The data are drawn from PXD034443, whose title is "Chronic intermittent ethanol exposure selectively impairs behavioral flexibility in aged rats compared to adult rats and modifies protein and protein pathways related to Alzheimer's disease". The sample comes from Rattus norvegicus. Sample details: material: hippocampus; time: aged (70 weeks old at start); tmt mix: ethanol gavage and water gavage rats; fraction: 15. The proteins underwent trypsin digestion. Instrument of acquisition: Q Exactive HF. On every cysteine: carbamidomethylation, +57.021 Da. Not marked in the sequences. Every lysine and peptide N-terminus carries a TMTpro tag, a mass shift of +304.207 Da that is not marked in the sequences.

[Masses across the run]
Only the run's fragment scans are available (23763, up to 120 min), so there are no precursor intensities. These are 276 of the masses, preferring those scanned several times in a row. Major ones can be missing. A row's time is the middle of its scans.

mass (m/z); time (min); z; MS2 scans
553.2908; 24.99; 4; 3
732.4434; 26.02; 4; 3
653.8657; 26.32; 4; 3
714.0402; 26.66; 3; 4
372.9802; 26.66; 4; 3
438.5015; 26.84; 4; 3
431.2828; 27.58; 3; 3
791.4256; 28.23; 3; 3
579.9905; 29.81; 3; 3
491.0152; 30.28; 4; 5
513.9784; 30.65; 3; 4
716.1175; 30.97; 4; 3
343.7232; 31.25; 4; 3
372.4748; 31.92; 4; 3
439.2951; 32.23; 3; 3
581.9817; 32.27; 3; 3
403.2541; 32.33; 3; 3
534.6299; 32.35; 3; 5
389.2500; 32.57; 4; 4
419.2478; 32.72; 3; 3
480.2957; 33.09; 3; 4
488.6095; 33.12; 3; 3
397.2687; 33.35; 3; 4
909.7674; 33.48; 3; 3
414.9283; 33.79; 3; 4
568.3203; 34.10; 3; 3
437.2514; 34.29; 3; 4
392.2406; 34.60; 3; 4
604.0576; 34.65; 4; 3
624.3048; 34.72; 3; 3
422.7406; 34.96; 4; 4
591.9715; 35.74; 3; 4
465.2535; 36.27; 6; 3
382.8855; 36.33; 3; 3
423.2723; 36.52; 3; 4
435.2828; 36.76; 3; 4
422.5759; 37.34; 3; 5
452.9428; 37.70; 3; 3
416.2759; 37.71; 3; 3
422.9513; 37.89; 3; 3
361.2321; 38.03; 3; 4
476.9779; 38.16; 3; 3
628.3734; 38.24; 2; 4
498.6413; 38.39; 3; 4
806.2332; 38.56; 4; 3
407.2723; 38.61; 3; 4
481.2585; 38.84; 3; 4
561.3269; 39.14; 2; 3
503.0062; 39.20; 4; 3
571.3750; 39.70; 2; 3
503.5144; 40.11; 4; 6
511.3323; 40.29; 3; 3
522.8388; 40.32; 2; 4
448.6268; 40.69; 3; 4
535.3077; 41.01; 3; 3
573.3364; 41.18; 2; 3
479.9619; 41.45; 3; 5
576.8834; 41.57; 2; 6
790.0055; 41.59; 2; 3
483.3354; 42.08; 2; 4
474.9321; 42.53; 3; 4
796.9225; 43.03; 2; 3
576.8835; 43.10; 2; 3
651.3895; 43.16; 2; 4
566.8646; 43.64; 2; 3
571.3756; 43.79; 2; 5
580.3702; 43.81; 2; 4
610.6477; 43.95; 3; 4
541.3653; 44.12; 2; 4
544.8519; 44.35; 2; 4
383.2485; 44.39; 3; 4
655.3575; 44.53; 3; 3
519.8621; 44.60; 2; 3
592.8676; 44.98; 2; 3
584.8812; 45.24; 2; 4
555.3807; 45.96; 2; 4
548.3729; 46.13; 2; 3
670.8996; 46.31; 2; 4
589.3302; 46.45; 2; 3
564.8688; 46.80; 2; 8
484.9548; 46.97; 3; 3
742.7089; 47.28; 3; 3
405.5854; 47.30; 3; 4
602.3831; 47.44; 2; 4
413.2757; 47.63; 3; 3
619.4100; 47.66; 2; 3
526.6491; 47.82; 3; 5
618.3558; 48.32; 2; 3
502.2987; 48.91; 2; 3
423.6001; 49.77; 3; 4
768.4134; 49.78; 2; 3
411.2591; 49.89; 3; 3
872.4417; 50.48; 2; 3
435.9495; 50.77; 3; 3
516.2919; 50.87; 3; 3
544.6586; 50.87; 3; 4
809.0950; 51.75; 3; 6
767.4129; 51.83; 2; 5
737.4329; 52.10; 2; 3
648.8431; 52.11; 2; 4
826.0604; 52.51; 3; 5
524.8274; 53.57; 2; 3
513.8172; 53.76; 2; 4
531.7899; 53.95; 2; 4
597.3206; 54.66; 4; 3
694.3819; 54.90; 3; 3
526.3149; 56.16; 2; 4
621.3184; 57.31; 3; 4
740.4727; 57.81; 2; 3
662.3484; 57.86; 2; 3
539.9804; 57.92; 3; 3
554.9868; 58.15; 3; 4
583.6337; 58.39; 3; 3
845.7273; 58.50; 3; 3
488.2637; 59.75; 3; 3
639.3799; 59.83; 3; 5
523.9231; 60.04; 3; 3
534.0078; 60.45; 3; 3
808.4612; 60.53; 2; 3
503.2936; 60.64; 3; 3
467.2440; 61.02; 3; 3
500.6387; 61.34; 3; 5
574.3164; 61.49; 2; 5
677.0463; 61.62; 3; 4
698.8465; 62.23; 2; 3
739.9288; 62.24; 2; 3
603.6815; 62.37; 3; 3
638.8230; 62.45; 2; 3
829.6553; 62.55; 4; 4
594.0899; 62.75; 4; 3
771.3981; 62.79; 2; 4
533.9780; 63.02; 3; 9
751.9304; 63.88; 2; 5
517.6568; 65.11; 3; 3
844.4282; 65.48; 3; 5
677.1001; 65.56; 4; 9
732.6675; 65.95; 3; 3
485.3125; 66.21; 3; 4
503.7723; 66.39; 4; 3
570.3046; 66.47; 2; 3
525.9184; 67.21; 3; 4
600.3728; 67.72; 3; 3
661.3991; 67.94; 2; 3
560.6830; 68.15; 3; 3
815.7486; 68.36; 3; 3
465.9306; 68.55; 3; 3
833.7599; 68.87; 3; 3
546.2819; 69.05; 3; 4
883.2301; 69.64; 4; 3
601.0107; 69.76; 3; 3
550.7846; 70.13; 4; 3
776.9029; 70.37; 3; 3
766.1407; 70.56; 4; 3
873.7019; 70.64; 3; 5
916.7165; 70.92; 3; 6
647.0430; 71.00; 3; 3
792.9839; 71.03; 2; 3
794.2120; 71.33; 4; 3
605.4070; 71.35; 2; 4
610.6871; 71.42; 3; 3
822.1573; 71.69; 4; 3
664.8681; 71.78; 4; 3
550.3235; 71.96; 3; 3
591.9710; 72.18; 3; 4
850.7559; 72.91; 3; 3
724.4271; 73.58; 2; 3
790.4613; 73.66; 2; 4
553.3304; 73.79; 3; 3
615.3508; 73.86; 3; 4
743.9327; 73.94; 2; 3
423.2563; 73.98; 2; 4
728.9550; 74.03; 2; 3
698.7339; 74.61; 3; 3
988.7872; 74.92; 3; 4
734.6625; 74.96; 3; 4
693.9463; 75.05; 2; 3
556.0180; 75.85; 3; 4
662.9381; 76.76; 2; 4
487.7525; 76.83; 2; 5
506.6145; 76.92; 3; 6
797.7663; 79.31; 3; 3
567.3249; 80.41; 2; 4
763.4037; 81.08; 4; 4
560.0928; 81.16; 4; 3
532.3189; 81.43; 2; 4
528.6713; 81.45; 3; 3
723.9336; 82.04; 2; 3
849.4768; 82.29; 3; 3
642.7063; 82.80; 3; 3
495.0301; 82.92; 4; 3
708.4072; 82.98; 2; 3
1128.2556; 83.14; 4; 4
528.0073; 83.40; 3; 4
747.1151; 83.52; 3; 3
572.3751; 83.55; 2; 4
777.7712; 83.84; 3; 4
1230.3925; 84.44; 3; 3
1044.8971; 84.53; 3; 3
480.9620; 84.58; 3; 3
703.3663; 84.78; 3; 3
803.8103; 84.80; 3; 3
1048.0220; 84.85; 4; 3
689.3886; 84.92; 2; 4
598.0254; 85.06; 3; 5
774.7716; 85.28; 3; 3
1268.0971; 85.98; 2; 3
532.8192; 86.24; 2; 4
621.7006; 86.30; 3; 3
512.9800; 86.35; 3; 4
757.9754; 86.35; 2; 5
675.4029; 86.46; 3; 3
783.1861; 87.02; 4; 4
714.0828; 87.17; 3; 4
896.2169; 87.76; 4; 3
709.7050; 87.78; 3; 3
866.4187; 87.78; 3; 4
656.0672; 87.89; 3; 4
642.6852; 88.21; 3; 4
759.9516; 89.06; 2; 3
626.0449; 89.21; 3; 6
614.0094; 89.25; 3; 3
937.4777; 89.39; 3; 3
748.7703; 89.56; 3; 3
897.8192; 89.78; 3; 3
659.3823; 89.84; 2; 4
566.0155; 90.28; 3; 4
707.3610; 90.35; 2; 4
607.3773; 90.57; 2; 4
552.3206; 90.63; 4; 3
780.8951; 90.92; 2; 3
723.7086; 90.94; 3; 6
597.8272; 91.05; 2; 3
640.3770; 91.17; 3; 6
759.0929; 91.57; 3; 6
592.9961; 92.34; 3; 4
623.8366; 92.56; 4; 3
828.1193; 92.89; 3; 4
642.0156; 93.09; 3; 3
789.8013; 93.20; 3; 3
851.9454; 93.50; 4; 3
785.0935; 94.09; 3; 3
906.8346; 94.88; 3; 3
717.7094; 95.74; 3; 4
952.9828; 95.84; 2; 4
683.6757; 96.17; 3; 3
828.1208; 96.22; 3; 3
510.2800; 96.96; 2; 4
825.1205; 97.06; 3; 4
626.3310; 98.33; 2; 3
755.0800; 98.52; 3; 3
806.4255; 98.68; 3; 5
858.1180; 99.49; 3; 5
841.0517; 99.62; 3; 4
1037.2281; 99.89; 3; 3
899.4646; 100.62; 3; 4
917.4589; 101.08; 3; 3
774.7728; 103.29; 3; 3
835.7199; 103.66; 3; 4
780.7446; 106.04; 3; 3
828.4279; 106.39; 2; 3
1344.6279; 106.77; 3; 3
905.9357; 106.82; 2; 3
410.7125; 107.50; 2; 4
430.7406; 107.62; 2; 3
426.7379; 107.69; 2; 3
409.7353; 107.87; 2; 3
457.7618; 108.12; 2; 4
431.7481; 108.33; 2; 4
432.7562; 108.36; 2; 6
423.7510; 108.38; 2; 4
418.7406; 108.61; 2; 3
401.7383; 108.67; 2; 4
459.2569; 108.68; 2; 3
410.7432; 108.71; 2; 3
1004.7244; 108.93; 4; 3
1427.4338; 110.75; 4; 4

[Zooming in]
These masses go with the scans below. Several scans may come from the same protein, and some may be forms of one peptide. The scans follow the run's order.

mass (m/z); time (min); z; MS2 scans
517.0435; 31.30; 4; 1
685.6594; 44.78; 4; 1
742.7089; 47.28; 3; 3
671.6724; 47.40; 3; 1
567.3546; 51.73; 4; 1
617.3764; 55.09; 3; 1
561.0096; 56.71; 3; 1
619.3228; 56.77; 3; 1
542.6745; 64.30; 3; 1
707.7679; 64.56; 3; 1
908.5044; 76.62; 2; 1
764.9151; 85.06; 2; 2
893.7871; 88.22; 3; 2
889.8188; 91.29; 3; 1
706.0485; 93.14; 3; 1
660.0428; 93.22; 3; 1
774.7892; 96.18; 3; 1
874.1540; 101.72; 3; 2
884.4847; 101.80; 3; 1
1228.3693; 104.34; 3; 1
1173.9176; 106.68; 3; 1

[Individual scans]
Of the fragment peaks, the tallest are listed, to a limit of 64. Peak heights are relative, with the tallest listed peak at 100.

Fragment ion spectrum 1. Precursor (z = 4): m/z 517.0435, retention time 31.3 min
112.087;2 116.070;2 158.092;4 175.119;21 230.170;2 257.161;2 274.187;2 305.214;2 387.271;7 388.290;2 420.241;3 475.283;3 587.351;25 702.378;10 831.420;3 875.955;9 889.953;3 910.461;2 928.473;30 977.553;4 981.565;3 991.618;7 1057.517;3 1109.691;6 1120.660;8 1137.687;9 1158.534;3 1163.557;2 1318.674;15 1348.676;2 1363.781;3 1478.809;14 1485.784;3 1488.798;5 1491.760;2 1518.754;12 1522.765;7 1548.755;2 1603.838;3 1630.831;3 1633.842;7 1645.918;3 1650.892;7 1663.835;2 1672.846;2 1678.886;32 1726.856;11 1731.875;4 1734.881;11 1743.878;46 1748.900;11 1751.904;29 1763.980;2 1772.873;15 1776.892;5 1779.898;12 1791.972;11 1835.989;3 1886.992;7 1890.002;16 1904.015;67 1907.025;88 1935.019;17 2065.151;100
Assignments:
175.119	y1 +R
274.187	y2 +V
387.271	y3 +L
587.351	y5 +AE
702.378	y6 +D
831.420	y7 +E
928.473	y8 +P
1057.517	y9 +E
1645.918	y11 +RK
420.241	b1 +D
1137.687	b4 +RKE
1363.781	b6 +PE
1478.809	b7 +D
1678.886	b9 +AE
1791.972	b10 +L
158.092	y1-NH3
257.161	y2-NH3
910.461	y8-H2O
991.618	b3-NH3
1120.660	b4-NH3
1109.691	a4
1650.892	a9
1763.980	a10
2065.151	parent
112.087	imm(R-NH3)
305.214	intact tag
ID: DRKEPEDAELVR
Est. probability: 0.99
Next best: none found
Protein: A-kinase anchor protein 7 isoforms delta and gamma (Akap7, Q6JP77)

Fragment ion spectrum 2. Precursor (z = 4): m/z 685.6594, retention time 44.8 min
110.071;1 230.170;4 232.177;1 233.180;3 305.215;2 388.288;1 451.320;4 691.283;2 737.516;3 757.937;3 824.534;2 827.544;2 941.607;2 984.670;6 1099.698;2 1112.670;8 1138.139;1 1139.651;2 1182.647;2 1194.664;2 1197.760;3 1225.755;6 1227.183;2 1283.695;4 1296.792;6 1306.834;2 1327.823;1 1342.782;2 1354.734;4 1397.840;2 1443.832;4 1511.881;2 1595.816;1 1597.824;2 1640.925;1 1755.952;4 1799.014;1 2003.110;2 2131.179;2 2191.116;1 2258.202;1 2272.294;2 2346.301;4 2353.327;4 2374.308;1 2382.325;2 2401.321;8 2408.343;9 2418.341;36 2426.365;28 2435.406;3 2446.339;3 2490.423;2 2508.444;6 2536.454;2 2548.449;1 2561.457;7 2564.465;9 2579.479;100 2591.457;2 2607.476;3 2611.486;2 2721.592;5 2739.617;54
Assignments:
451.320	y1 +K
984.670	y3 +TK
1099.698	y4 +D
1342.782	y6 +NE
1443.832	y7 +T
757.937	y8^2 +A
1799.014	y11 +GNI
2003.110	y13 +GF
737.516	b1 +K
941.607	b3 +GF
1112.670	b5 +GN
1225.755	b6 +I
1296.792	b7 +A
1397.840	b8 +T
1511.881	b9 +N
1640.925	b10 +E
1755.952	b11 +D
2272.294	b13-NH3
1197.760	a6
2739.617	parent
305.215	intact tag
ID: KGFGNIATNEDTKK
Est. probability: 0.99
Next best: none found
Protein: Fibrinogen beta chain (Fgb, P14480)

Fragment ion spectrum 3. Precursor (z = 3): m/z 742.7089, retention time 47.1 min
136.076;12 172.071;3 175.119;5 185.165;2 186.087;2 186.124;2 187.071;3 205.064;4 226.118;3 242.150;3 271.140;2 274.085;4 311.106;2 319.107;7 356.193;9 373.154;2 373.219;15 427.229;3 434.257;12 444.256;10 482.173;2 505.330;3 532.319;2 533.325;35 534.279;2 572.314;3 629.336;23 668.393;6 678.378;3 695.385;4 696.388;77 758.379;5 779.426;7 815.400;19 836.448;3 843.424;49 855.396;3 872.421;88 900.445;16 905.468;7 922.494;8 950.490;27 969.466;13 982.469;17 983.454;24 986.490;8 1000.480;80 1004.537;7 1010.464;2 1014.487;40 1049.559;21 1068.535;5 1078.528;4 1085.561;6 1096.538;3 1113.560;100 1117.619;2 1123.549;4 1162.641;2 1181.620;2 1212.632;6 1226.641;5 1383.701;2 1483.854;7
Assignments:
175.119	y1 +R
373.219	y3 +PT
444.256	y4 +A
572.314	y5 +Q
629.336	y6 +G
758.379	y7 +E
815.400	y8 +G
872.421	y9 +G
1000.480	y10 +Q
1212.632	y12 +VI
1383.701	y14 +GN
434.257	b1 +E
533.325	b2 +V
696.388	b3 +Y
843.424	b4 +M[Oxidation]
900.445	b5 +G
1014.487	b6 +N
1113.560	b7 +V
1226.641	b8 +I
356.193	y3-NH3
427.229	y4-NH3
855.396	y9-NH3
982.469	y10-H2O
983.454	y10-NH3
678.378	b3-H2O
779.426	b4-CH4SO
836.448	b5-CH4SO
950.490	b6-CH4SO
1049.559	b7-CH4SO
1096.538	b7-NH3
1162.641	b8-CH4SO
505.330	a2
668.393	a3
986.490	a6
1085.561	a7
172.071	internal GN
186.087	internal QG
187.071	internal GE
205.064	internal M[Oxidation]G
242.150	internal IQ
271.140	internal GNV
311.106	internal YM[Oxidation]
319.107	internal M[Oxidation]GN
482.173	internal YM[Oxidation]GN
136.076	imm(Y)
ID: EVYM[Oxidation]GNVIQGGEGQAPTR
Est. probability: 0.99
Next best: none found
Protein: Acetyl-CoA acetyltransferase, mitochondrial (Acat1, P17764)

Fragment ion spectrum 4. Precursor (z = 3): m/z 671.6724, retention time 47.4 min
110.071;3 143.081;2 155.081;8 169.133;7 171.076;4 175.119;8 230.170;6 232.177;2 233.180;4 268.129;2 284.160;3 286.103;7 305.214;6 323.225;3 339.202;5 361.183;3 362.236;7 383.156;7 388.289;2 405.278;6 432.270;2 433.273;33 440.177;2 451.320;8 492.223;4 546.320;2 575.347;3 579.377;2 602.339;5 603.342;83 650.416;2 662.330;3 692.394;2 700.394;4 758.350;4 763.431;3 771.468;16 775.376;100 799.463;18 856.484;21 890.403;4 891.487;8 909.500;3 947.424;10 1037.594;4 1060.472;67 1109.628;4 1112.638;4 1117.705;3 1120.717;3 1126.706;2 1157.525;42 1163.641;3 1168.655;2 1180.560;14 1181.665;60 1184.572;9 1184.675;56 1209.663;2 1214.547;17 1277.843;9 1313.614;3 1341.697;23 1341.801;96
Assignments:
175.119	y1 +R
361.183	y3 +GE
492.223	y4 +M
662.330	y6 +GL
775.376	y7 +P[Oxidation]
890.403	y8 +D
947.424	y9 +G
1060.472	y10 +P[Oxidation]
1157.525	y11 +P
1214.547	y12 +G
1313.614	y13 +V
362.236	b1 +G
433.273	b2 +A
546.320	b3 +P[Oxidation]
603.342	b4 +G
700.394	b5 +P
799.463	b6 +V
856.484	b7 +G
758.350	y7-NH3
405.278	a2
575.347	a4
771.468	a6
143.081	internal P[Oxidation]G-CO
155.081	internal GP
171.076	internal P[Oxidation]G
268.129	internal P[Oxidation]GP
284.160	internal P[Oxidation]GL
286.103	internal P[Oxidation]GD
383.156	internal PP[Oxidation]GD
305.214	intact tag
ID: GAP[Oxidation]GPVGPP[Oxidation]GDP[Oxidation]GLMGER
Est. probability: 0.90
Next best: none found
Protein: Collagen alpha-1(VI) chain (Col6a1, D3ZUL3)

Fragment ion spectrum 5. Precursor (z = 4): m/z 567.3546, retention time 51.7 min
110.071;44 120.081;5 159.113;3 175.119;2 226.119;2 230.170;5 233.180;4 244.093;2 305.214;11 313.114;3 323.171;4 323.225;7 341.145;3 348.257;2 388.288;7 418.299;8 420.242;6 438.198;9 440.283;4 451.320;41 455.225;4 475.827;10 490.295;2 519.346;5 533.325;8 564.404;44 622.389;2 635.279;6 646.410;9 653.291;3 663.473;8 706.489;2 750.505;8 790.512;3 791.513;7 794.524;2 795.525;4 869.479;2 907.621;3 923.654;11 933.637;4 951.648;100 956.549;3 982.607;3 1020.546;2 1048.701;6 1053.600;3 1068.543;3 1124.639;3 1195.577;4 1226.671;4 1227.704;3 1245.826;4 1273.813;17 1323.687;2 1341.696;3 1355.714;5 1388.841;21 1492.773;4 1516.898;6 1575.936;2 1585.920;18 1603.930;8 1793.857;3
Assignments:
451.320	y1 +K
564.404	y2 +I
663.473	y3 +V
750.505	y4 +S
418.299	b1 +I
519.346	b2 +T
951.648	b3 +K
1048.701	b4 +P
1273.813	b6 +PQ
1388.841	b7 +D
1516.898	b8 +Q
1603.930	b9 +S
933.637	b3-H2O
1585.920	b9-H2O
923.654	a3
1245.826	a6
1575.936	a9
226.119	internal PQ
244.093	internal QD
323.171	internal PPQ
341.145	internal PQD
438.198	internal PPQD
653.291	internal PPQDQS
305.214	intact tag
ID: ITKPPQDQSVIK
Est. probability: 0.99
Next best: none found
Protein: Sidekick cell adhesion molecule 2 (Sdk2, A0A0G2K999)

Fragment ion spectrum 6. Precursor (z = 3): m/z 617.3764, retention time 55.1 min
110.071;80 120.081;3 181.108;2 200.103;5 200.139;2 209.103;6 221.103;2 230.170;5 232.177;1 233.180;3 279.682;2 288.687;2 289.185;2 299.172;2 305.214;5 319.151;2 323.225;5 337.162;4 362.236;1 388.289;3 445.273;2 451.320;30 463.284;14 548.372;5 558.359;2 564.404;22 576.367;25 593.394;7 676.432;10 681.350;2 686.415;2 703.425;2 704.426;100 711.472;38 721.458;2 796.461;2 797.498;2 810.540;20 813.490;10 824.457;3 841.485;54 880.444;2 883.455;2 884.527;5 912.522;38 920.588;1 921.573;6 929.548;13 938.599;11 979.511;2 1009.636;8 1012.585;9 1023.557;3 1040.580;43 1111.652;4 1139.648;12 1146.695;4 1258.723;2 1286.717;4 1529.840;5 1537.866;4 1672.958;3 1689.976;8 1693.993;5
Assignments:
451.320	y1 +K
564.404	y2 +L
711.472	y3 +F
810.540	y4 +V
938.599	y5 +Q
1009.636	y6 +A
1146.695	y7 +H
362.236	b1 +G
463.284	b2 +T
576.367	b3 +L
704.426	b4 +Q
841.485	b5 +H
912.522	b6 +A
1040.580	b7 +Q
1139.648	b8 +V
1286.717	b9 +F
921.573	y5-NH3
445.273	b2-H2O
558.359	b3-H2O
686.415	b4-H2O
824.457	b5-NH3
1023.557	b7-NH3
548.372	a3
676.432	a4
813.490	a5
884.527	a6
1012.585	a7
1111.652	a8
1258.723	a9
181.108	internal HA-CO
200.103	internal AQ
209.103	internal HA
299.172	internal AQV
337.162	internal QHA
110.071	imm(H)
120.081	imm(F)
305.214	intact tag
ID: GTLQHAQVFLK
Est. probability: 0.99
Next best: none found
Protein: Cystathionine gamma-lyase (Cth, P18757)

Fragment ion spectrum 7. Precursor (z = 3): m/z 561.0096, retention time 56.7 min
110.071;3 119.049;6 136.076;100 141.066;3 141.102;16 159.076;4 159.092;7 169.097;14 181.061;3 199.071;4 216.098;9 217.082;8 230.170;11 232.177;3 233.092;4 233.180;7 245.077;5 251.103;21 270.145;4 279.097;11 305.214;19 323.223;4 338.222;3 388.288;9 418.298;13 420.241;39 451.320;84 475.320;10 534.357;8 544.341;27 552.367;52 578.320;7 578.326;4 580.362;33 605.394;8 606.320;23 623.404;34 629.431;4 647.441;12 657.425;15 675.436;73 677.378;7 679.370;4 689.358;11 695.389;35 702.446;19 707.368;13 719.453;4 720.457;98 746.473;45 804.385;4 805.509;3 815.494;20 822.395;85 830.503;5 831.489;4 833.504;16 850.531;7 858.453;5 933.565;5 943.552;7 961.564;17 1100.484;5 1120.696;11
Assignments:
451.320	y1 +K
552.367	y2 +T
623.404	y3 +A
720.457	y4 +P
418.298	b1 +L
475.320	b2 +G
675.436	b4 +SL
746.473	b5 +A
833.504	b6 +S
961.564	b7 +Q
605.394	y3-H2O
702.446	y4-H2O
830.503	y5-H2O
831.489	y5-NH3
544.341	b3-H2O
657.425	b4-H2O
815.494	b6-H2O
943.552	b7-H2O
534.357	a3
647.441	a4
805.509	a6
933.565	a7
141.066	internal AS-H2O
141.102	internal PA-CO
159.076	internal AS
169.097	internal PA
216.098	internal SQ
270.145	internal PAT
305.214	intact tag
ID: LGSLASQPATK
Est. probability: 0.99
Next best: none found
Protein: Acetyl-CoA acetyltransferase, mitochondrial (Acat1, P17764)

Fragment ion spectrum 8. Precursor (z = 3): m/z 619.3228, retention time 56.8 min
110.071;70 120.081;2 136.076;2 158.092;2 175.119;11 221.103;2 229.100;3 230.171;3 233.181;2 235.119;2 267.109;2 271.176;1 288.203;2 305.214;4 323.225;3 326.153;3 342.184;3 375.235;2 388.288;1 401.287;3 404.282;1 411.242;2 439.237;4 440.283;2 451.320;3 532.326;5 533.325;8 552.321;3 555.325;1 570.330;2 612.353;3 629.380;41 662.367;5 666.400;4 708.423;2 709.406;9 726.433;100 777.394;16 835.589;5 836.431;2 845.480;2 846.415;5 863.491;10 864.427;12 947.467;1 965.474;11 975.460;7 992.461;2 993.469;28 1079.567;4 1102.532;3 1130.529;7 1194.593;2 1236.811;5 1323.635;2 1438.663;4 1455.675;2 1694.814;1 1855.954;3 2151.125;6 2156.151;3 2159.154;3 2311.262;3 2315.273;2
Assignments:
175.119	y1 +R
288.203	y2 +L
401.287	y3 +I
532.326	y4 +M
629.380	y5 +P
726.433	y6 +P
863.491	y7 +H
1079.567	y9 +SE
1194.593	y10 +D
1323.635	y11 +E
1438.663	y12 +D
533.325	b2 +LD
662.367	b3 +E
777.394	b4 +D
864.427	b5 +S
993.469	b6 +E
1130.529	b7 +H
1455.675	b10 +PPM
158.092	y1-NH3
271.176	y2-NH3
612.353	y5-NH3
709.406	y6-NH3
846.415	b5-H2O
975.460	b6-H2O
836.431	a5
965.474	a6
1102.532	a7
1855.954	parent
229.100	internal PM
235.119	internal HP
267.109	internal EH
326.153	internal PPM
342.184	internal PMI
439.237	internal PPMI
552.321	internal PPMIL
110.071	imm(H)
305.214	intact tag
ID: LDEDSEHPPMILR
Est. probability: 0.99
Next best: none found
Protein: WD repeat domain phosphoinositide-interacting protein 2 (Wipi2, Q6AY57)

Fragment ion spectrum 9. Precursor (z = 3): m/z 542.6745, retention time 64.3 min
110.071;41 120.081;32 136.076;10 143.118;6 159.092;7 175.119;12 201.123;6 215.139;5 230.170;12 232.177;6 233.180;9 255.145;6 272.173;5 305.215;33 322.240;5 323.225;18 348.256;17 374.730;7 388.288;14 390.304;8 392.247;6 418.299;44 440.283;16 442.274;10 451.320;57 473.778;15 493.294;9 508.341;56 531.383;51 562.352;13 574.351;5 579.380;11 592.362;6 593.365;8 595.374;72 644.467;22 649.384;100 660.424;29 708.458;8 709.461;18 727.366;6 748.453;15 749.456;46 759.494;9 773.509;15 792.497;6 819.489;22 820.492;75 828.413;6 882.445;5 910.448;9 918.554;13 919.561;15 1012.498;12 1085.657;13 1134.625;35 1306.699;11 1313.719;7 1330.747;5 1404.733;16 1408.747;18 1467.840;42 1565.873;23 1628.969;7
Assignments:
451.320	y1 +K
508.341	y2 +G
595.374	y3 +S
708.458	y4 +L
392.247	b1 +S
493.294	b2 +T
592.362	b3 +V
649.384	b4 +G
748.453	b5 +V
819.489	b6 +A
918.554	b7 +V
574.351	b3-H2O
305.215	intact tag
ID: STVGVAVLSGK
Est. probability: 0.99
Next best: none found
Protein: Kelch-like family member 5 (Klhl5, Q1EG90)

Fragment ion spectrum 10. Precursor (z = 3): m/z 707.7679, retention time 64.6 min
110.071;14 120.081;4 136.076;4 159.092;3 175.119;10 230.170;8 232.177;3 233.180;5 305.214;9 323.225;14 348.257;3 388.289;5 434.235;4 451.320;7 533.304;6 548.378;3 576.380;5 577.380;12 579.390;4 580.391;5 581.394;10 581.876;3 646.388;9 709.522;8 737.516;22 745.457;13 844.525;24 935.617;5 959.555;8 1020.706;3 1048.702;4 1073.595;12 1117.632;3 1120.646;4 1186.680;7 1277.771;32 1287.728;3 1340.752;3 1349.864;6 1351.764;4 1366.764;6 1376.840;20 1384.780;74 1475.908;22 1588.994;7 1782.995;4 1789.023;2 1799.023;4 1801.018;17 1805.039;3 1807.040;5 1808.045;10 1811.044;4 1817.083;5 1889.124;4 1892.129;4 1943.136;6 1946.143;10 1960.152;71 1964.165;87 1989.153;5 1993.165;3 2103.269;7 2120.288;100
Assignments:
175.119	y1 +R
434.235	y4 +SAT
533.304	y5 +V
646.388	y6 +I
745.457	y7 +V
844.525	y8 +V
959.555	y9 +D
1073.595	y10 +N
1186.680	y11 +L
1287.728	y12 +T
1384.780	y13 +P
737.516	b1 +K
935.617	b3 +PT
1048.702	b4 +L
581.876	b5^2 +N
1277.771	b6 +D
1376.840	b7 +V
1475.908	b8 +V
1588.994	b9 +I
1366.764	y13-H2O
709.522	a1
1020.706	a4
305.214	intact tag
ID: KPTLNDVVIVSATR
Est. probability: 0.99
Next best: none found
Protein: Acetyl-CoA acetyltransferase, mitochondrial (Acat1, P17764)

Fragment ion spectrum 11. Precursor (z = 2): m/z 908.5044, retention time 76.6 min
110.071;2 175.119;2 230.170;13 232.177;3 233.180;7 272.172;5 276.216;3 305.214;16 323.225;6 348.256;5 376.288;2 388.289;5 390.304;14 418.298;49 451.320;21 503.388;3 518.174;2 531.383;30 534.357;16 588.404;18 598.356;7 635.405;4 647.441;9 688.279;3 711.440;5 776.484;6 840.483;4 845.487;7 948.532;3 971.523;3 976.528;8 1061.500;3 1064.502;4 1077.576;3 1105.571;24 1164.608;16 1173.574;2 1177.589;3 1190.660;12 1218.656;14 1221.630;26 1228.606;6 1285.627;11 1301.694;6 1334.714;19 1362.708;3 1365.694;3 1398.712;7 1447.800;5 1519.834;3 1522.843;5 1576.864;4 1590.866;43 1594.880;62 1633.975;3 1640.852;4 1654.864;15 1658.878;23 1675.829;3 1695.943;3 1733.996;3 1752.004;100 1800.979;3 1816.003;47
Assignments:
451.320	y1 +K
598.356	y2 +M[Oxidation]
711.440	y3 +I
840.483	y4 +E
971.523	y5 +M
1228.606	y7 +PC
1285.627	y8 +G
1398.712	y9 +L
418.298	b1 +L
531.383	b2 +L
588.404	b3 +G
845.487	b5 +PC
976.528	b6 +M
1105.571	b7 +E
1218.656	b8 +I
1365.694	b9 +M[Oxidation]
534.357	y2-CH4SO
647.441	y3-CH4SO
776.484	y4-CH4SO
1164.608	y7-CH4SO
1221.630	y8-CH4SO
1334.714	y9-CH4SO
1301.694	b9-CH4SO
390.304	a1
503.388	a2
948.532	a6
1077.576	a7
1190.660	a8
1816.003	parent
518.174	internal PCME
305.214	intact tag
ID: LLGPCMEIM[Oxidation]K
Est. probability: 0.99
Next best: none found
Protein: cAMP-dependent protein kinase type II-beta regulatory subunit (Prkar2b, P12369)

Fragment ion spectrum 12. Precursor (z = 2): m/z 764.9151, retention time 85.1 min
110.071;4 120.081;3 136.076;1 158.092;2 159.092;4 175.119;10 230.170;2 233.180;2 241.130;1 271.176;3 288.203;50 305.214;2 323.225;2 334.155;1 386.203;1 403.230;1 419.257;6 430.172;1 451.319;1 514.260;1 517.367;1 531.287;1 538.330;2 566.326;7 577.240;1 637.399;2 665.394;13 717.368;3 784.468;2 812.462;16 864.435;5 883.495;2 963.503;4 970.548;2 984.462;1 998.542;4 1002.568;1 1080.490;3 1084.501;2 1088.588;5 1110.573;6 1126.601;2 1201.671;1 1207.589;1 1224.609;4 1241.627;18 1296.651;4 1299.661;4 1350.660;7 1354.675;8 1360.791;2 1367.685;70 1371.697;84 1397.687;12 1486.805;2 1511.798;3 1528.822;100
Assignments:
175.119	y1 +R
288.203	y2 +I
403.230	y3 +D
531.287	y4 +Q
717.368	y5 +W
864.435	y6 +F
963.503	y7 +V
1110.573	y8 +F
419.257	b1 +N
566.326	b2 +F
665.394	b3 +V
812.462	b4 +F
998.542	b5 +W
1126.601	b6 +Q
1241.627	b7 +D
158.092	y1-NH3
271.176	y2-NH3
386.203	y3-NH3
514.260	y4-NH3
1224.609	b7-NH3
538.330	a2
637.399	a3
784.468	a4
970.548	a5
1528.822	parent
430.172	internal WQD
577.240	internal FWQD
120.081	imm(F)
159.092	imm(W)
305.214	intact tag
ID: NFVFWQDIR
Est. probability: 0.99
Next best: none found
Protein: Oxysterol-binding protein (Osbpl6, A6HMH4)

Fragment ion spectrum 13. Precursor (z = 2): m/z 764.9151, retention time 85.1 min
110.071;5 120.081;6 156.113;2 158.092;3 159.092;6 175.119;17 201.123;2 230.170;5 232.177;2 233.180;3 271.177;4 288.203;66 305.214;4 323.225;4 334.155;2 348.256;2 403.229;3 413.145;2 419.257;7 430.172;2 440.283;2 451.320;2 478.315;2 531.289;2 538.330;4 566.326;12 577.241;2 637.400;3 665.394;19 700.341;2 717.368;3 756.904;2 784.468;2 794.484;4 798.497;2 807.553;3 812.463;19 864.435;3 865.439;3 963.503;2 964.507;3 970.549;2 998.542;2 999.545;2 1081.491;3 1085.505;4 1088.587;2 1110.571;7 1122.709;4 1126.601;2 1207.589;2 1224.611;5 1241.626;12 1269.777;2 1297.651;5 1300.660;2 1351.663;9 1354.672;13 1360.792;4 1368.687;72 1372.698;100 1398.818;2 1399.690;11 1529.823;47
Same precursor as scan 12 and at about the same time. Recurring here: that scan's y1, y2, y3, y4, y5, y6, y7 and y8.
Assignments:
175.119	y1 +R
288.203	y2 +I
403.229	y3 +D
531.289	y4 +Q
717.368	y5 +W
864.435	y6 +F
963.503	y7 +V
1110.571	y8 +F
419.257	b1 +N
566.326	b2 +F
665.394	b3 +V
812.463	b4 +F
998.542	b5 +W
1126.601	b6 +Q
1241.626	b7 +D
158.092	y1-NH3
271.177	y2-NH3
700.341	y5-NH3
1224.611	b7-NH3
538.330	a2
637.400	a3
784.468	a4
970.549	a5
430.172	internal WQD
577.241	internal FWQD
120.081	imm(F)
159.092	imm(W)
305.214	intact tag
865.439	y6 isotope
999.545	b5 isotope
ID: NFVFWQDIR
Est. probability: 0.99
Next best: none found
Protein: Oxysterol-binding protein (Osbpl6, A6HMH4)

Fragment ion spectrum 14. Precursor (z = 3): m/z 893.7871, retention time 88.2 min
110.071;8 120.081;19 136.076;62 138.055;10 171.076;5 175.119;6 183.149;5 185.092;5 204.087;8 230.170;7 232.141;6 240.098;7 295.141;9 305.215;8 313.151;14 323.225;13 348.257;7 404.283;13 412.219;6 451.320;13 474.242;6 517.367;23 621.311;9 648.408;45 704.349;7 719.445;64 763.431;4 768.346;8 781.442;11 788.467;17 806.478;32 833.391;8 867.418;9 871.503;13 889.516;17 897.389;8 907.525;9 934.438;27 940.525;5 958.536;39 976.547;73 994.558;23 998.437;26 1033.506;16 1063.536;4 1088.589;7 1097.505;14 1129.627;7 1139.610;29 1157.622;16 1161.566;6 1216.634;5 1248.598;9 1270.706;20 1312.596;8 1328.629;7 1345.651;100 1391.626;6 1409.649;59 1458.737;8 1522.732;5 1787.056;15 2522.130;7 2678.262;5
Assignments:
175.119	y1 +R
232.141	y2 +G
474.242	y4 +NQ
621.311	y5 +F
768.346	y6 +M[Oxidation]
897.389	y7 +E
998.437	y8 +T
1097.505	y9 +V
1312.596	y11 +SQ
1409.649	y12 +P
1522.732	y13 +L
404.283	b1 +V
517.367	b2 +L
648.408	b3 +M
719.445	b4 +A
806.478	b5 +S
907.525	b6 +T
994.558	b7 +S
1157.622	b8 +Y
1270.706	b9 +L
704.349	y6-CH4SO
833.391	y7-CH4SO
934.438	y8-CH4SO
1033.506	y9-CH4SO
1161.566	y10-CH4SO
1248.598	y11-CH4SO
1345.651	y12-CH4SO
1391.626	y12-H2O
1458.737	y13-CH4SO
788.467	b5-H2O
889.516	b6-H2O
976.547	b7-H2O
1139.610	b8-H2O
1129.627	a8
185.092	internal PS
295.141	internal PSQ-H2O
313.151	internal PSQ
412.219	internal PSQV
120.081	imm(F)
136.076	imm(Y)
305.215	intact tag
ID: VLMASTSYLPSQVTEM[Oxidation]FNQGR
Est. probability: 0.99
Next best: none found
Protein: WD repeat domain phosphoinositide-interacting protein 2 (Wipi2, Q6AY57)

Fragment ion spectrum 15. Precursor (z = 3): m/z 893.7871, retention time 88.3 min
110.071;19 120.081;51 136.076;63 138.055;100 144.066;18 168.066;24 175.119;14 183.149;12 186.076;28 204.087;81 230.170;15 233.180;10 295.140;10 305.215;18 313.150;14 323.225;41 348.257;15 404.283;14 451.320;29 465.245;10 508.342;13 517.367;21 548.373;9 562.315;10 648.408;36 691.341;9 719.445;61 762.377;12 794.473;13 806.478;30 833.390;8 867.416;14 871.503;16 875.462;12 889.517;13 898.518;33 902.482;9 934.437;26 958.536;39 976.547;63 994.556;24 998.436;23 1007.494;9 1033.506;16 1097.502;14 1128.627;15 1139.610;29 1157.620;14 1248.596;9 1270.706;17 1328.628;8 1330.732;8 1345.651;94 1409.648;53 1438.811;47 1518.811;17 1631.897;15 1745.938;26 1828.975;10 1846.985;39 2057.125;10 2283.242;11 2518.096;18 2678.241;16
Same precursor as scan 14 and at about the same time. The peaks in common include that scan's b5, b7, b8, b9, y1, y8, y9 and y12.
Assignments:
175.119	y1 +R
998.436	y8
1097.502	y9 +V
1409.648	y12 +PSQ
404.283	b1 +V
517.367	b2 +L
648.408	b3 +M
719.445	b4 +A
806.478	b5 +S
994.556	b7 +TS
1157.620	b8 +Y
1270.706	b9 +L
833.390	y7-CH4SO
934.437	y8-CH4SO
1033.506	y9-CH4SO
1248.596	y11-CH4SO
1345.651	y12-CH4SO
889.517	b6-H2O
976.547	b7-H2O
1139.610	b8-H2O
295.140	internal PSQ-H2O
313.150	internal PSQ
120.081	imm(F)
136.076	imm(Y)
305.215	intact tag
ID: VLMASTSYLPSQVTEM[Oxidation]FNQGR
Est. probability: 0.99
Next best: none found
Protein: WD repeat domain phosphoinositide-interacting protein 2 (Wipi2, Q6AY57)

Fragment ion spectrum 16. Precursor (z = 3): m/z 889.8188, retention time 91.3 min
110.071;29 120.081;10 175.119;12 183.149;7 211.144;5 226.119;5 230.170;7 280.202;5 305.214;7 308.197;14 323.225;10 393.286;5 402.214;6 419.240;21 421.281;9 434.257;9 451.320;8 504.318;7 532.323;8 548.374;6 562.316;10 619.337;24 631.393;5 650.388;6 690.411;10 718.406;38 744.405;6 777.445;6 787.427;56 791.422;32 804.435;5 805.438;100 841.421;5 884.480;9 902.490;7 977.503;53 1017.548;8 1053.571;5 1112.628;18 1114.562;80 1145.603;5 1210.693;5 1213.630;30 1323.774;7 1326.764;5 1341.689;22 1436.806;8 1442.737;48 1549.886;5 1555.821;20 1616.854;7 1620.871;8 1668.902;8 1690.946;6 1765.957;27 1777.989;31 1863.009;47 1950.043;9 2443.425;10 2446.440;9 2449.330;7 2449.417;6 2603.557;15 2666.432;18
Assignments:
175.119	y1 +R
419.240	y3 +PF
532.323	y4 +L
631.393	y5 +V
791.422	y6 +C
977.503	y7 +W
1114.562	y8 +H
1213.630	y9 +V
1341.689	y10 +Q
1442.737	y11 +T
1555.821	y12 +I
1668.902	y13 +L
1765.957	y14 +P
1863.009	y15 +P
1950.043	y16 +S
1053.571	y18^2 +GV
434.257	b1 +E
562.316	b3 +GA
619.337	b4 +G
718.406	b5 +V
805.438	b6 +S
902.490	b7 +P
1112.628	b9 +PL
1326.764	b11 +IT
1690.946	b14 +QVH
402.214	y3-NH3
787.427	b6-H2O
884.480	b7-H2O
1436.806	b12-H2O
690.411	a5
777.445	a6
183.149	internal PL-CO
211.144	internal PL
308.197	internal PPL
421.281	internal PPLI
650.388	internal PPLITQ
110.071	imm(H)
120.081	imm(F)
305.214	intact tag
ID: EGAGVSPPLITQVHWCVLPFR
Est. probability: 0.99
Next best: none found
Protein: WD repeat domain 54 (Wdr54, D3ZX63)

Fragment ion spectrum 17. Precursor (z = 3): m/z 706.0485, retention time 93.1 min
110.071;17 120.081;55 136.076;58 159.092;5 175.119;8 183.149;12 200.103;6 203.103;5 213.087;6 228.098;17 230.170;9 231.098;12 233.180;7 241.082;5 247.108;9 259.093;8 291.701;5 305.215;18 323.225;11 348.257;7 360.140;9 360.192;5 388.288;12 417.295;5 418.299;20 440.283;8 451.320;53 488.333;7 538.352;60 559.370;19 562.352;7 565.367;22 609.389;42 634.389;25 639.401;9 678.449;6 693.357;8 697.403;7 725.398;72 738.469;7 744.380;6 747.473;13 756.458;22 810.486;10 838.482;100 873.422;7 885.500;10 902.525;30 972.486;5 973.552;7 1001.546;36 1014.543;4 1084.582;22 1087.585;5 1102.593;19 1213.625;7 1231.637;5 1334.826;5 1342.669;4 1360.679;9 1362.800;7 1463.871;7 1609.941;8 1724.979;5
Assignments:
451.320	y1 +K
538.352	y2 +S
609.389	y3 +A
756.458	y4 +F
885.500	y5 +E
1014.543	y6 +E
418.299	b1 +L
565.367	b2 +F
725.398	b3 +C
838.482	b4 +L
1001.546	b5 +Y
1102.593	b6 +T
1231.637	b7 +E
1360.679	b8 +E
1084.582	b6-H2O
1213.625	b7-H2O
1342.669	b8-H2O
697.403	a3
810.486	a4
973.552	a5
203.103	internal TE-CO
213.087	internal TE-H2O
231.098	internal TE
241.082	internal EE-H2O
259.093	internal EE
360.140	internal TEE
120.081	imm(F)
136.076	imm(Y)
305.215	intact tag
ID: LFCLYTEEFASK
Est. probability: 0.99
Next best: none found
Protein: Putative pre-mRNA-splicing factor ATP-dependent RNA helicase DHX32 (Dhx32, A6HX39)

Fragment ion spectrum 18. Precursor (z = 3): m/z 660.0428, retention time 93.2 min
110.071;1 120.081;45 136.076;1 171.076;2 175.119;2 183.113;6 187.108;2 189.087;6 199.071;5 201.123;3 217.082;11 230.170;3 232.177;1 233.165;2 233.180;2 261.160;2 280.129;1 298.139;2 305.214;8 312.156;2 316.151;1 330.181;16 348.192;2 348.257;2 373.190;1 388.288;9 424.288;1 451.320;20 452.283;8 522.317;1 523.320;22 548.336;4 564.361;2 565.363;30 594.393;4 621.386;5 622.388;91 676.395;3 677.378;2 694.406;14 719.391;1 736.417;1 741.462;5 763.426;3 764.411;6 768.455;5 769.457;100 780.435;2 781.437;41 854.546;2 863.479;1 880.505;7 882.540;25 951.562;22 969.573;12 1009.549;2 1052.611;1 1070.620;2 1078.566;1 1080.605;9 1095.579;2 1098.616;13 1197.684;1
Assignments:
451.320	y1 +K
565.363	y2 +N
694.406	y3 +E
781.437	y4 +S
880.505	y5 +V
1009.549	y6 +E
452.283	b1 +F
523.320	b2 +A
622.388	b3 +V
769.457	b4 +F
882.540	b5 +L
969.573	b6 +S
1098.616	b7 +E
1197.684	b8 +V
548.336	y2-NH3
676.395	y3-H2O
677.378	y3-NH3
763.426	y4-H2O
764.411	y4-NH3
863.479	y5-NH3
1078.566	y7-H2O
951.562	b6-H2O
1080.605	b7-H2O
424.288	a1
594.393	a3
741.462	a4
854.546	a5
1070.620	a7
183.113	internal LS-H2O
187.108	internal VS
189.087	internal SE-CO
199.071	internal SE-H2O
201.123	internal LS
217.082	internal SE
233.165	internal FL-CO
261.160	internal FL
298.139	internal SEV-H2O
316.151	internal SEV
330.181	internal FLS-H2O
348.192	internal FLS
120.081	imm(F)
305.214	intact tag
ID: FAVFLSEVSENK
Est. probability: 0.99
Next best: none found
Protein: Volume-regulated anion channel subunit LRRC8A (Lrrc8a, Q4V8I7) (or a close relative)

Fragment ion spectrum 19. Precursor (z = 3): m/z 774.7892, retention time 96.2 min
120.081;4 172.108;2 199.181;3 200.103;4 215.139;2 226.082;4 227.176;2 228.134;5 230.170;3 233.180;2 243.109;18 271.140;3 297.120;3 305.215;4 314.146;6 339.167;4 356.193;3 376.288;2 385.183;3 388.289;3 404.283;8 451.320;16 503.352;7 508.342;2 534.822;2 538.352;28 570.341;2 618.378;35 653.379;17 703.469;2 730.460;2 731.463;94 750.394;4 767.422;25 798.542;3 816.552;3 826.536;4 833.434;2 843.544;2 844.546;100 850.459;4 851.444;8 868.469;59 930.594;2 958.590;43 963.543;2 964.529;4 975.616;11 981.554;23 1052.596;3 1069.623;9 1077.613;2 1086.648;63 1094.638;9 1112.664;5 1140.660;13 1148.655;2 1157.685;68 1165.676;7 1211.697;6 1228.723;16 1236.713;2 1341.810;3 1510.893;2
Assignments:
451.320	y1 +K
538.352	y2 +S
653.379	y3 +D
767.422	y4 +N
868.469	y5 +T
981.554	y6 +I
1094.638	y7 +L
1165.676	y8 +A
1236.713	y9 +A
404.283	b1 +V
503.352	b2 +V
618.378	b3 +D
731.463	b4 +L
844.546	b5 +L
958.590	b6 +N
1086.648	b7 +Q
1157.685	b8 +A
1228.723	b9 +A
1341.810	b10 +L
750.394	y4-NH3
850.459	y5-H2O
851.444	y5-NH3
963.543	y6-H2O
964.529	y6-NH3
1077.613	y7-NH3
1148.655	y8-NH3
826.536	b5-H2O
1069.623	b7-NH3
1140.660	b8-NH3
1211.697	b9-NH3
376.288	a1
703.469	a4
816.552	a5
930.594	a6
172.108	internal QA-CO
199.181	internal LL-CO
200.103	internal QA
215.139	internal IT
227.176	internal LL
228.134	internal LN
243.109	internal NQ
271.140	internal QAA
314.146	internal NQA
356.193	internal LNQ
385.183	internal NQAA
305.215	intact tag
ID: VVDLLNQAALITNDSK
Est. probability: 0.99
Next best: none found
Protein: Symplekin scaffold protein (Sympk, A0A0G2K1E5)

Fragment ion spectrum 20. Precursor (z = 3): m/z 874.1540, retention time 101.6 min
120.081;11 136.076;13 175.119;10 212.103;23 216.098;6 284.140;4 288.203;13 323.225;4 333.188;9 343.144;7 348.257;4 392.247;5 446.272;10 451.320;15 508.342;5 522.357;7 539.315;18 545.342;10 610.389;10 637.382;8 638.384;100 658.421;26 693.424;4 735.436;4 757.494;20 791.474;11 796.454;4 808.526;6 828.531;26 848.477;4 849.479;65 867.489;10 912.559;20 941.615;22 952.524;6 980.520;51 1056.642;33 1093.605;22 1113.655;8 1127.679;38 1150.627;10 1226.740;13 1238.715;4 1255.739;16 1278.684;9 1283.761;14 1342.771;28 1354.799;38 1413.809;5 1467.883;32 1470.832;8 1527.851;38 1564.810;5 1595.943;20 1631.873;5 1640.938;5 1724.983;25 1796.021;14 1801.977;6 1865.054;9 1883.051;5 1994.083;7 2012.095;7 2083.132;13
Assignments:
175.119	y1 +R
333.188	y3 +SA
446.272	y4 +I
545.342	y5 +V
658.421	y6 +L
757.494	y7 +V
828.531	y8 +A
941.615	y9 +L
1056.642	y10 +D
1127.679	y11 +A
1255.739	y12 +Q
1342.771	y13 +S
1413.809	y14 +A
1470.832	y15 +G
1527.851	y16 +G
1640.938	y17 +I
392.247	b1 +S
539.315	b2 +F
638.384	b3 +V
735.436	b4 +P
849.479	b5 +N
980.520	b6 +M
1093.605	b7 +I
1150.627	b8 +G
1278.684	b10 +GA
1564.810	b13 +SQA
1238.715	y12-NH3
610.389	a3
952.524	a6
212.103	internal PN
216.098	internal SQ
343.144	internal PNM
120.081	imm(F)
ID: SFVPNMIGGASQADLAVLVISAR
Est. probability: 0.99
Next best: none found
Protein: G1 to S phase transition 1 (Gspt1, M0RC00)

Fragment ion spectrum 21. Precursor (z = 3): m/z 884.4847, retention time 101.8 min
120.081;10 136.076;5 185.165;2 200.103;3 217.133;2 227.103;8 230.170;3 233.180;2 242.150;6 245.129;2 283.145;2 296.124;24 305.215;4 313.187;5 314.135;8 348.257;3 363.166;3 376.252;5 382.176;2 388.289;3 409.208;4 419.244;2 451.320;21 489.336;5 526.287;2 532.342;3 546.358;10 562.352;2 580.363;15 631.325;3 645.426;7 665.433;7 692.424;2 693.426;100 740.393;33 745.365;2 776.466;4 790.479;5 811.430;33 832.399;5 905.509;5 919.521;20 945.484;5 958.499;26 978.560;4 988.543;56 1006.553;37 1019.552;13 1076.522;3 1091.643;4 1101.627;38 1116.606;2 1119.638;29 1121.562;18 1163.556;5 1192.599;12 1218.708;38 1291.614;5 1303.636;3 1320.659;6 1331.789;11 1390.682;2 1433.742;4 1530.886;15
Assignments:
451.320	y1 +K
580.363	y2 +E
740.393	y3 +C
811.430	y4 +A
958.499	y5 +F
1121.562	y6 +Y
1192.599	y7 +A
1320.659	y8 +Q
1433.742	y9 +I
376.252	b1 +A
489.336	b2 +L
546.358	b3 +G
693.426	b4 +F
790.479	b5 +P
919.521	b6 +E
1006.553	b7 +S
1119.638	b8 +L
1218.708	b9 +V
1331.789	b10 +I
1530.886	b12 +QA
562.352	y2-H2O
1303.636	y8-NH3
988.543	b7-H2O
1101.627	b8-H2O
348.257	a1
665.433	a4
978.560	a7
1091.643	a8
200.103	internal QA
217.133	internal FP-CO
227.103	internal PE
242.150	internal IQ
245.129	internal FP
296.124	internal PES-H2O
313.187	internal IQA
314.135	internal PES
363.166	internal QAY
382.176	internal AYF
526.287	internal PESLV
120.081	imm(F)
136.076	imm(Y)
305.215	intact tag
ID: ALGFPESLVIQAYFACEK
Est. probability: 0.99
Next best: none found
Protein: UV excision repair protein RAD23 (Rad23a, A6IY71)

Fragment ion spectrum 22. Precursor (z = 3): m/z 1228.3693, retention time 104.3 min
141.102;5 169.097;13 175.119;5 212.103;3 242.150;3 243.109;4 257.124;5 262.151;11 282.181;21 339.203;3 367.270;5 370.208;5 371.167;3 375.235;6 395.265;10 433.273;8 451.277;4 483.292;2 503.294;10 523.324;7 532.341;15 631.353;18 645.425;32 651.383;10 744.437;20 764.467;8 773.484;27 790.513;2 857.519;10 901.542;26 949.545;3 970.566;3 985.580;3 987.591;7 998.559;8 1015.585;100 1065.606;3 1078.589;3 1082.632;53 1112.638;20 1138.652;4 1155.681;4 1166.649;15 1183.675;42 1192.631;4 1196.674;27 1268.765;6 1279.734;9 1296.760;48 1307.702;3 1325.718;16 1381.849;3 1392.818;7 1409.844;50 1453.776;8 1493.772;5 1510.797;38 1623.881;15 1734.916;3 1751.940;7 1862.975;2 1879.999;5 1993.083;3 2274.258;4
Assignments:
175.119	y1 +R
262.151	y2 +S
375.235	y3 +I
503.294	y4 +Q
631.353	y5 +Q
744.437	y6 +L
857.519	y7 +L
985.580	y8 +Q
1082.632	y9 +P
1196.674	y10 +N
1325.718	y11 +E
1453.776	y12 +Q
1510.797	y13 +G
1623.881	y14 +L
1751.940	y15 +Q
1879.999	y16 +Q
1993.083	y17 +L
2274.258	y20 +PAL
433.273	b1 +Q
532.341	b2 +V
645.425	b3 +I
773.484	b4 +Q
901.542	b5 +Q
1015.585	b6 +N
1112.638	b7 +P
1183.675	b8 +A
1296.760	b9 +L
1409.844	b10 +L
1065.606	y9-NH3
1307.702	y11-H2O
1493.772	y13-NH3
1734.916	y15-NH3
1862.975	y16-NH3
998.559	b6-NH3
1166.649	b8-NH3
1279.734	b9-NH3
1392.818	b10-NH3
987.591	a6
1155.681	a8
1268.765	a9
1381.849	a10
141.102	internal PA-CO
169.097	internal PA
212.103	internal NP
242.150	internal IQ
243.109	internal QN
257.124	internal QQ
282.181	internal PAL
339.203	internal PQL
370.208	internal IQQ
371.167	internal QQN
395.265	internal PALL
483.292	internal LLQQ
523.324	internal PALLQ
651.383	internal PALLQQ
ID: QVIQQNPALLPALLQQLGQENPQLLQQISR
Est. probability: 0.99
Next best: none found
Protein: UV excision repair protein RAD23 (Rad23a, A6IY71)

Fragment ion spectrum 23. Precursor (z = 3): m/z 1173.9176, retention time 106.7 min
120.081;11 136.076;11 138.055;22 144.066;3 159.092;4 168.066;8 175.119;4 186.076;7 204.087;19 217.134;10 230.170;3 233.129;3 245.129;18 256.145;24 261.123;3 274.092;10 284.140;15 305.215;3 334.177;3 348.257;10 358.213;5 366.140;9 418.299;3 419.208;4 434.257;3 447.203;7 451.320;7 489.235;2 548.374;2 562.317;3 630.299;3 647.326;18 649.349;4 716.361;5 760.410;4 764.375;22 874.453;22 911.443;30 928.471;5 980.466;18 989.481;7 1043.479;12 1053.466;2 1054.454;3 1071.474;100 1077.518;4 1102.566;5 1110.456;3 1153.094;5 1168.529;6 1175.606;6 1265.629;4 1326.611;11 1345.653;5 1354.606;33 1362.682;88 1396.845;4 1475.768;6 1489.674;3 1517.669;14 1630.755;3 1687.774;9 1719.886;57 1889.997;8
Assignments:
175.119	y1 +R
647.326	y5
760.410	y6 +L
874.453	y7 +N
989.481	y8 +D
1102.566	y9 +L
1265.629	y10 +Y
1362.682	y11 +P
1475.768	y12 +I
1719.886	y14 +PF
1889.997	y16 +GL
434.257	b1 +E
562.317	b2 +Q
649.349	b3 +S
764.375	b4 +D
911.443	b5 +F
1071.474	b6 +C
1168.529	b7 +P
1354.606	b8 +W
1517.669	b9 +Y
1630.755	b10 +I
1687.774	b11 +G
419.208	y3-NH3
630.299	y5-NH3
1345.653	y11-NH3
1053.466	b6-H2O
1054.454	b6-NH3
1043.479	a6
1326.611	a8
1489.674	a9
217.134	internal PF-CO
233.129	internal PY-CO
245.129	internal PF
256.145	internal PW-CO
261.123	internal PY
284.140	internal PW
334.177	internal YIG
358.213	internal LPF
447.203	internal PWY
489.235	internal PYLD
716.361	internal PYLDNL
120.081	imm(F)
136.076	imm(Y)
159.092	imm(W)
305.215	intact tag
ID: EQSDFCPWYIGLPFIPYLDNLPNFNR
Est. probability: 0.99
Next best: none found
Protein: G1 to S phase transition 1 (Gspt1, M0RC00)

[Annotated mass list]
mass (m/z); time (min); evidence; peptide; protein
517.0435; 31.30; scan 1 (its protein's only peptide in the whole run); DRKEPEDAELVR; Akap7 (rests on one peptide)
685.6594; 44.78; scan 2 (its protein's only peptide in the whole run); KGFGNIATNEDTKK; Fgb (rests on one peptide)
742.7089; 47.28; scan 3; EVYM[Oxidation]GNVIQGGEGQAPTR; Acat1
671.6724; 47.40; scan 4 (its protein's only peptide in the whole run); GAP[Oxidation]GPVGPP[Oxidation]GDP[Oxidation]GLMGER; Col6a1 (rests on one peptide)
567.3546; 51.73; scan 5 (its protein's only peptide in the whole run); ITKPPQDQSVIK; Sdk2 (rests on one peptide)
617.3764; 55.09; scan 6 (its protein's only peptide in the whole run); GTLQHAQVFLK; Cth (rests on one peptide)
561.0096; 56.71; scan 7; LGSLASQPATK; Acat1
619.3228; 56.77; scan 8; LDEDSEHPPMILR; Wipi2
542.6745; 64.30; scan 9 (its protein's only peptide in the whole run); STVGVAVLSGK; Klhl5 (rests on one peptide)
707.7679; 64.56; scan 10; KPTLNDVVIVSATR; Acat1
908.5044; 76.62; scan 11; LLGPCMEIM[Oxidation]K; Prkar2b
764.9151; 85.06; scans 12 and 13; NFVFWQDIR; Osbpl6
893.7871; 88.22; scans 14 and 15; VLMASTSYLPSQVTEM[Oxidation]FNQGR; Wipi2
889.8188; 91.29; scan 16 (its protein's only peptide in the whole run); EGAGVSPPLITQVHWCVLPFR; Wdr54 (rests on one peptide)
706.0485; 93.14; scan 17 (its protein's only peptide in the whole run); LFCLYTEEFASK; Dhx32 (rests on one peptide)
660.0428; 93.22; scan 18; FAVFLSEVSENK; Lrrc8a (or a close relative)
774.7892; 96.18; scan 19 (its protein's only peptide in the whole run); VVDLLNQAALITNDSK; Sympk (rests on one peptide)
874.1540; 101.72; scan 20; SFVPNMIGGASQADLAVLVISAR; Gspt1
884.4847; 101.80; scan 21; ALGFPESLVIQAYFACEK; Rad23a
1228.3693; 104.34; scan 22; QVIQQNPALLPALLQQLGQENPQLLQQISR; Rad23a
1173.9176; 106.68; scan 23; EQSDFCPWYIGLPFIPYLDNLPNFNR; Gspt1

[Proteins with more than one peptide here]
- Scans 3, 7 and 10: 3 peptides of Acetyl-CoA acetyltransferase, mitochondrial (Acat1, P17764). These scans cover residues 33-46, 53-63 and 85-102 of its 424 residues.
- Scans 8, 14 and 15: 2 peptides of WD repeat domain phosphoinositide-interacting protein 2 (Wipi2, Q6AY57). These scans cover residues 280-300 and 431-443 of its 445 residues.
- Scans 20 and 23: 2 peptides of G1 to S phase transition 1 (Gspt1, M0RC00). These scans cover residues 301-323 and 408-433 of its 636 residues.
- Scans 21 and 22: 2 peptides of UV excision repair protein RAD23 (Rad23a, A6IY71). These scans cover residues 246-275 and 329-346 of its 363 residues.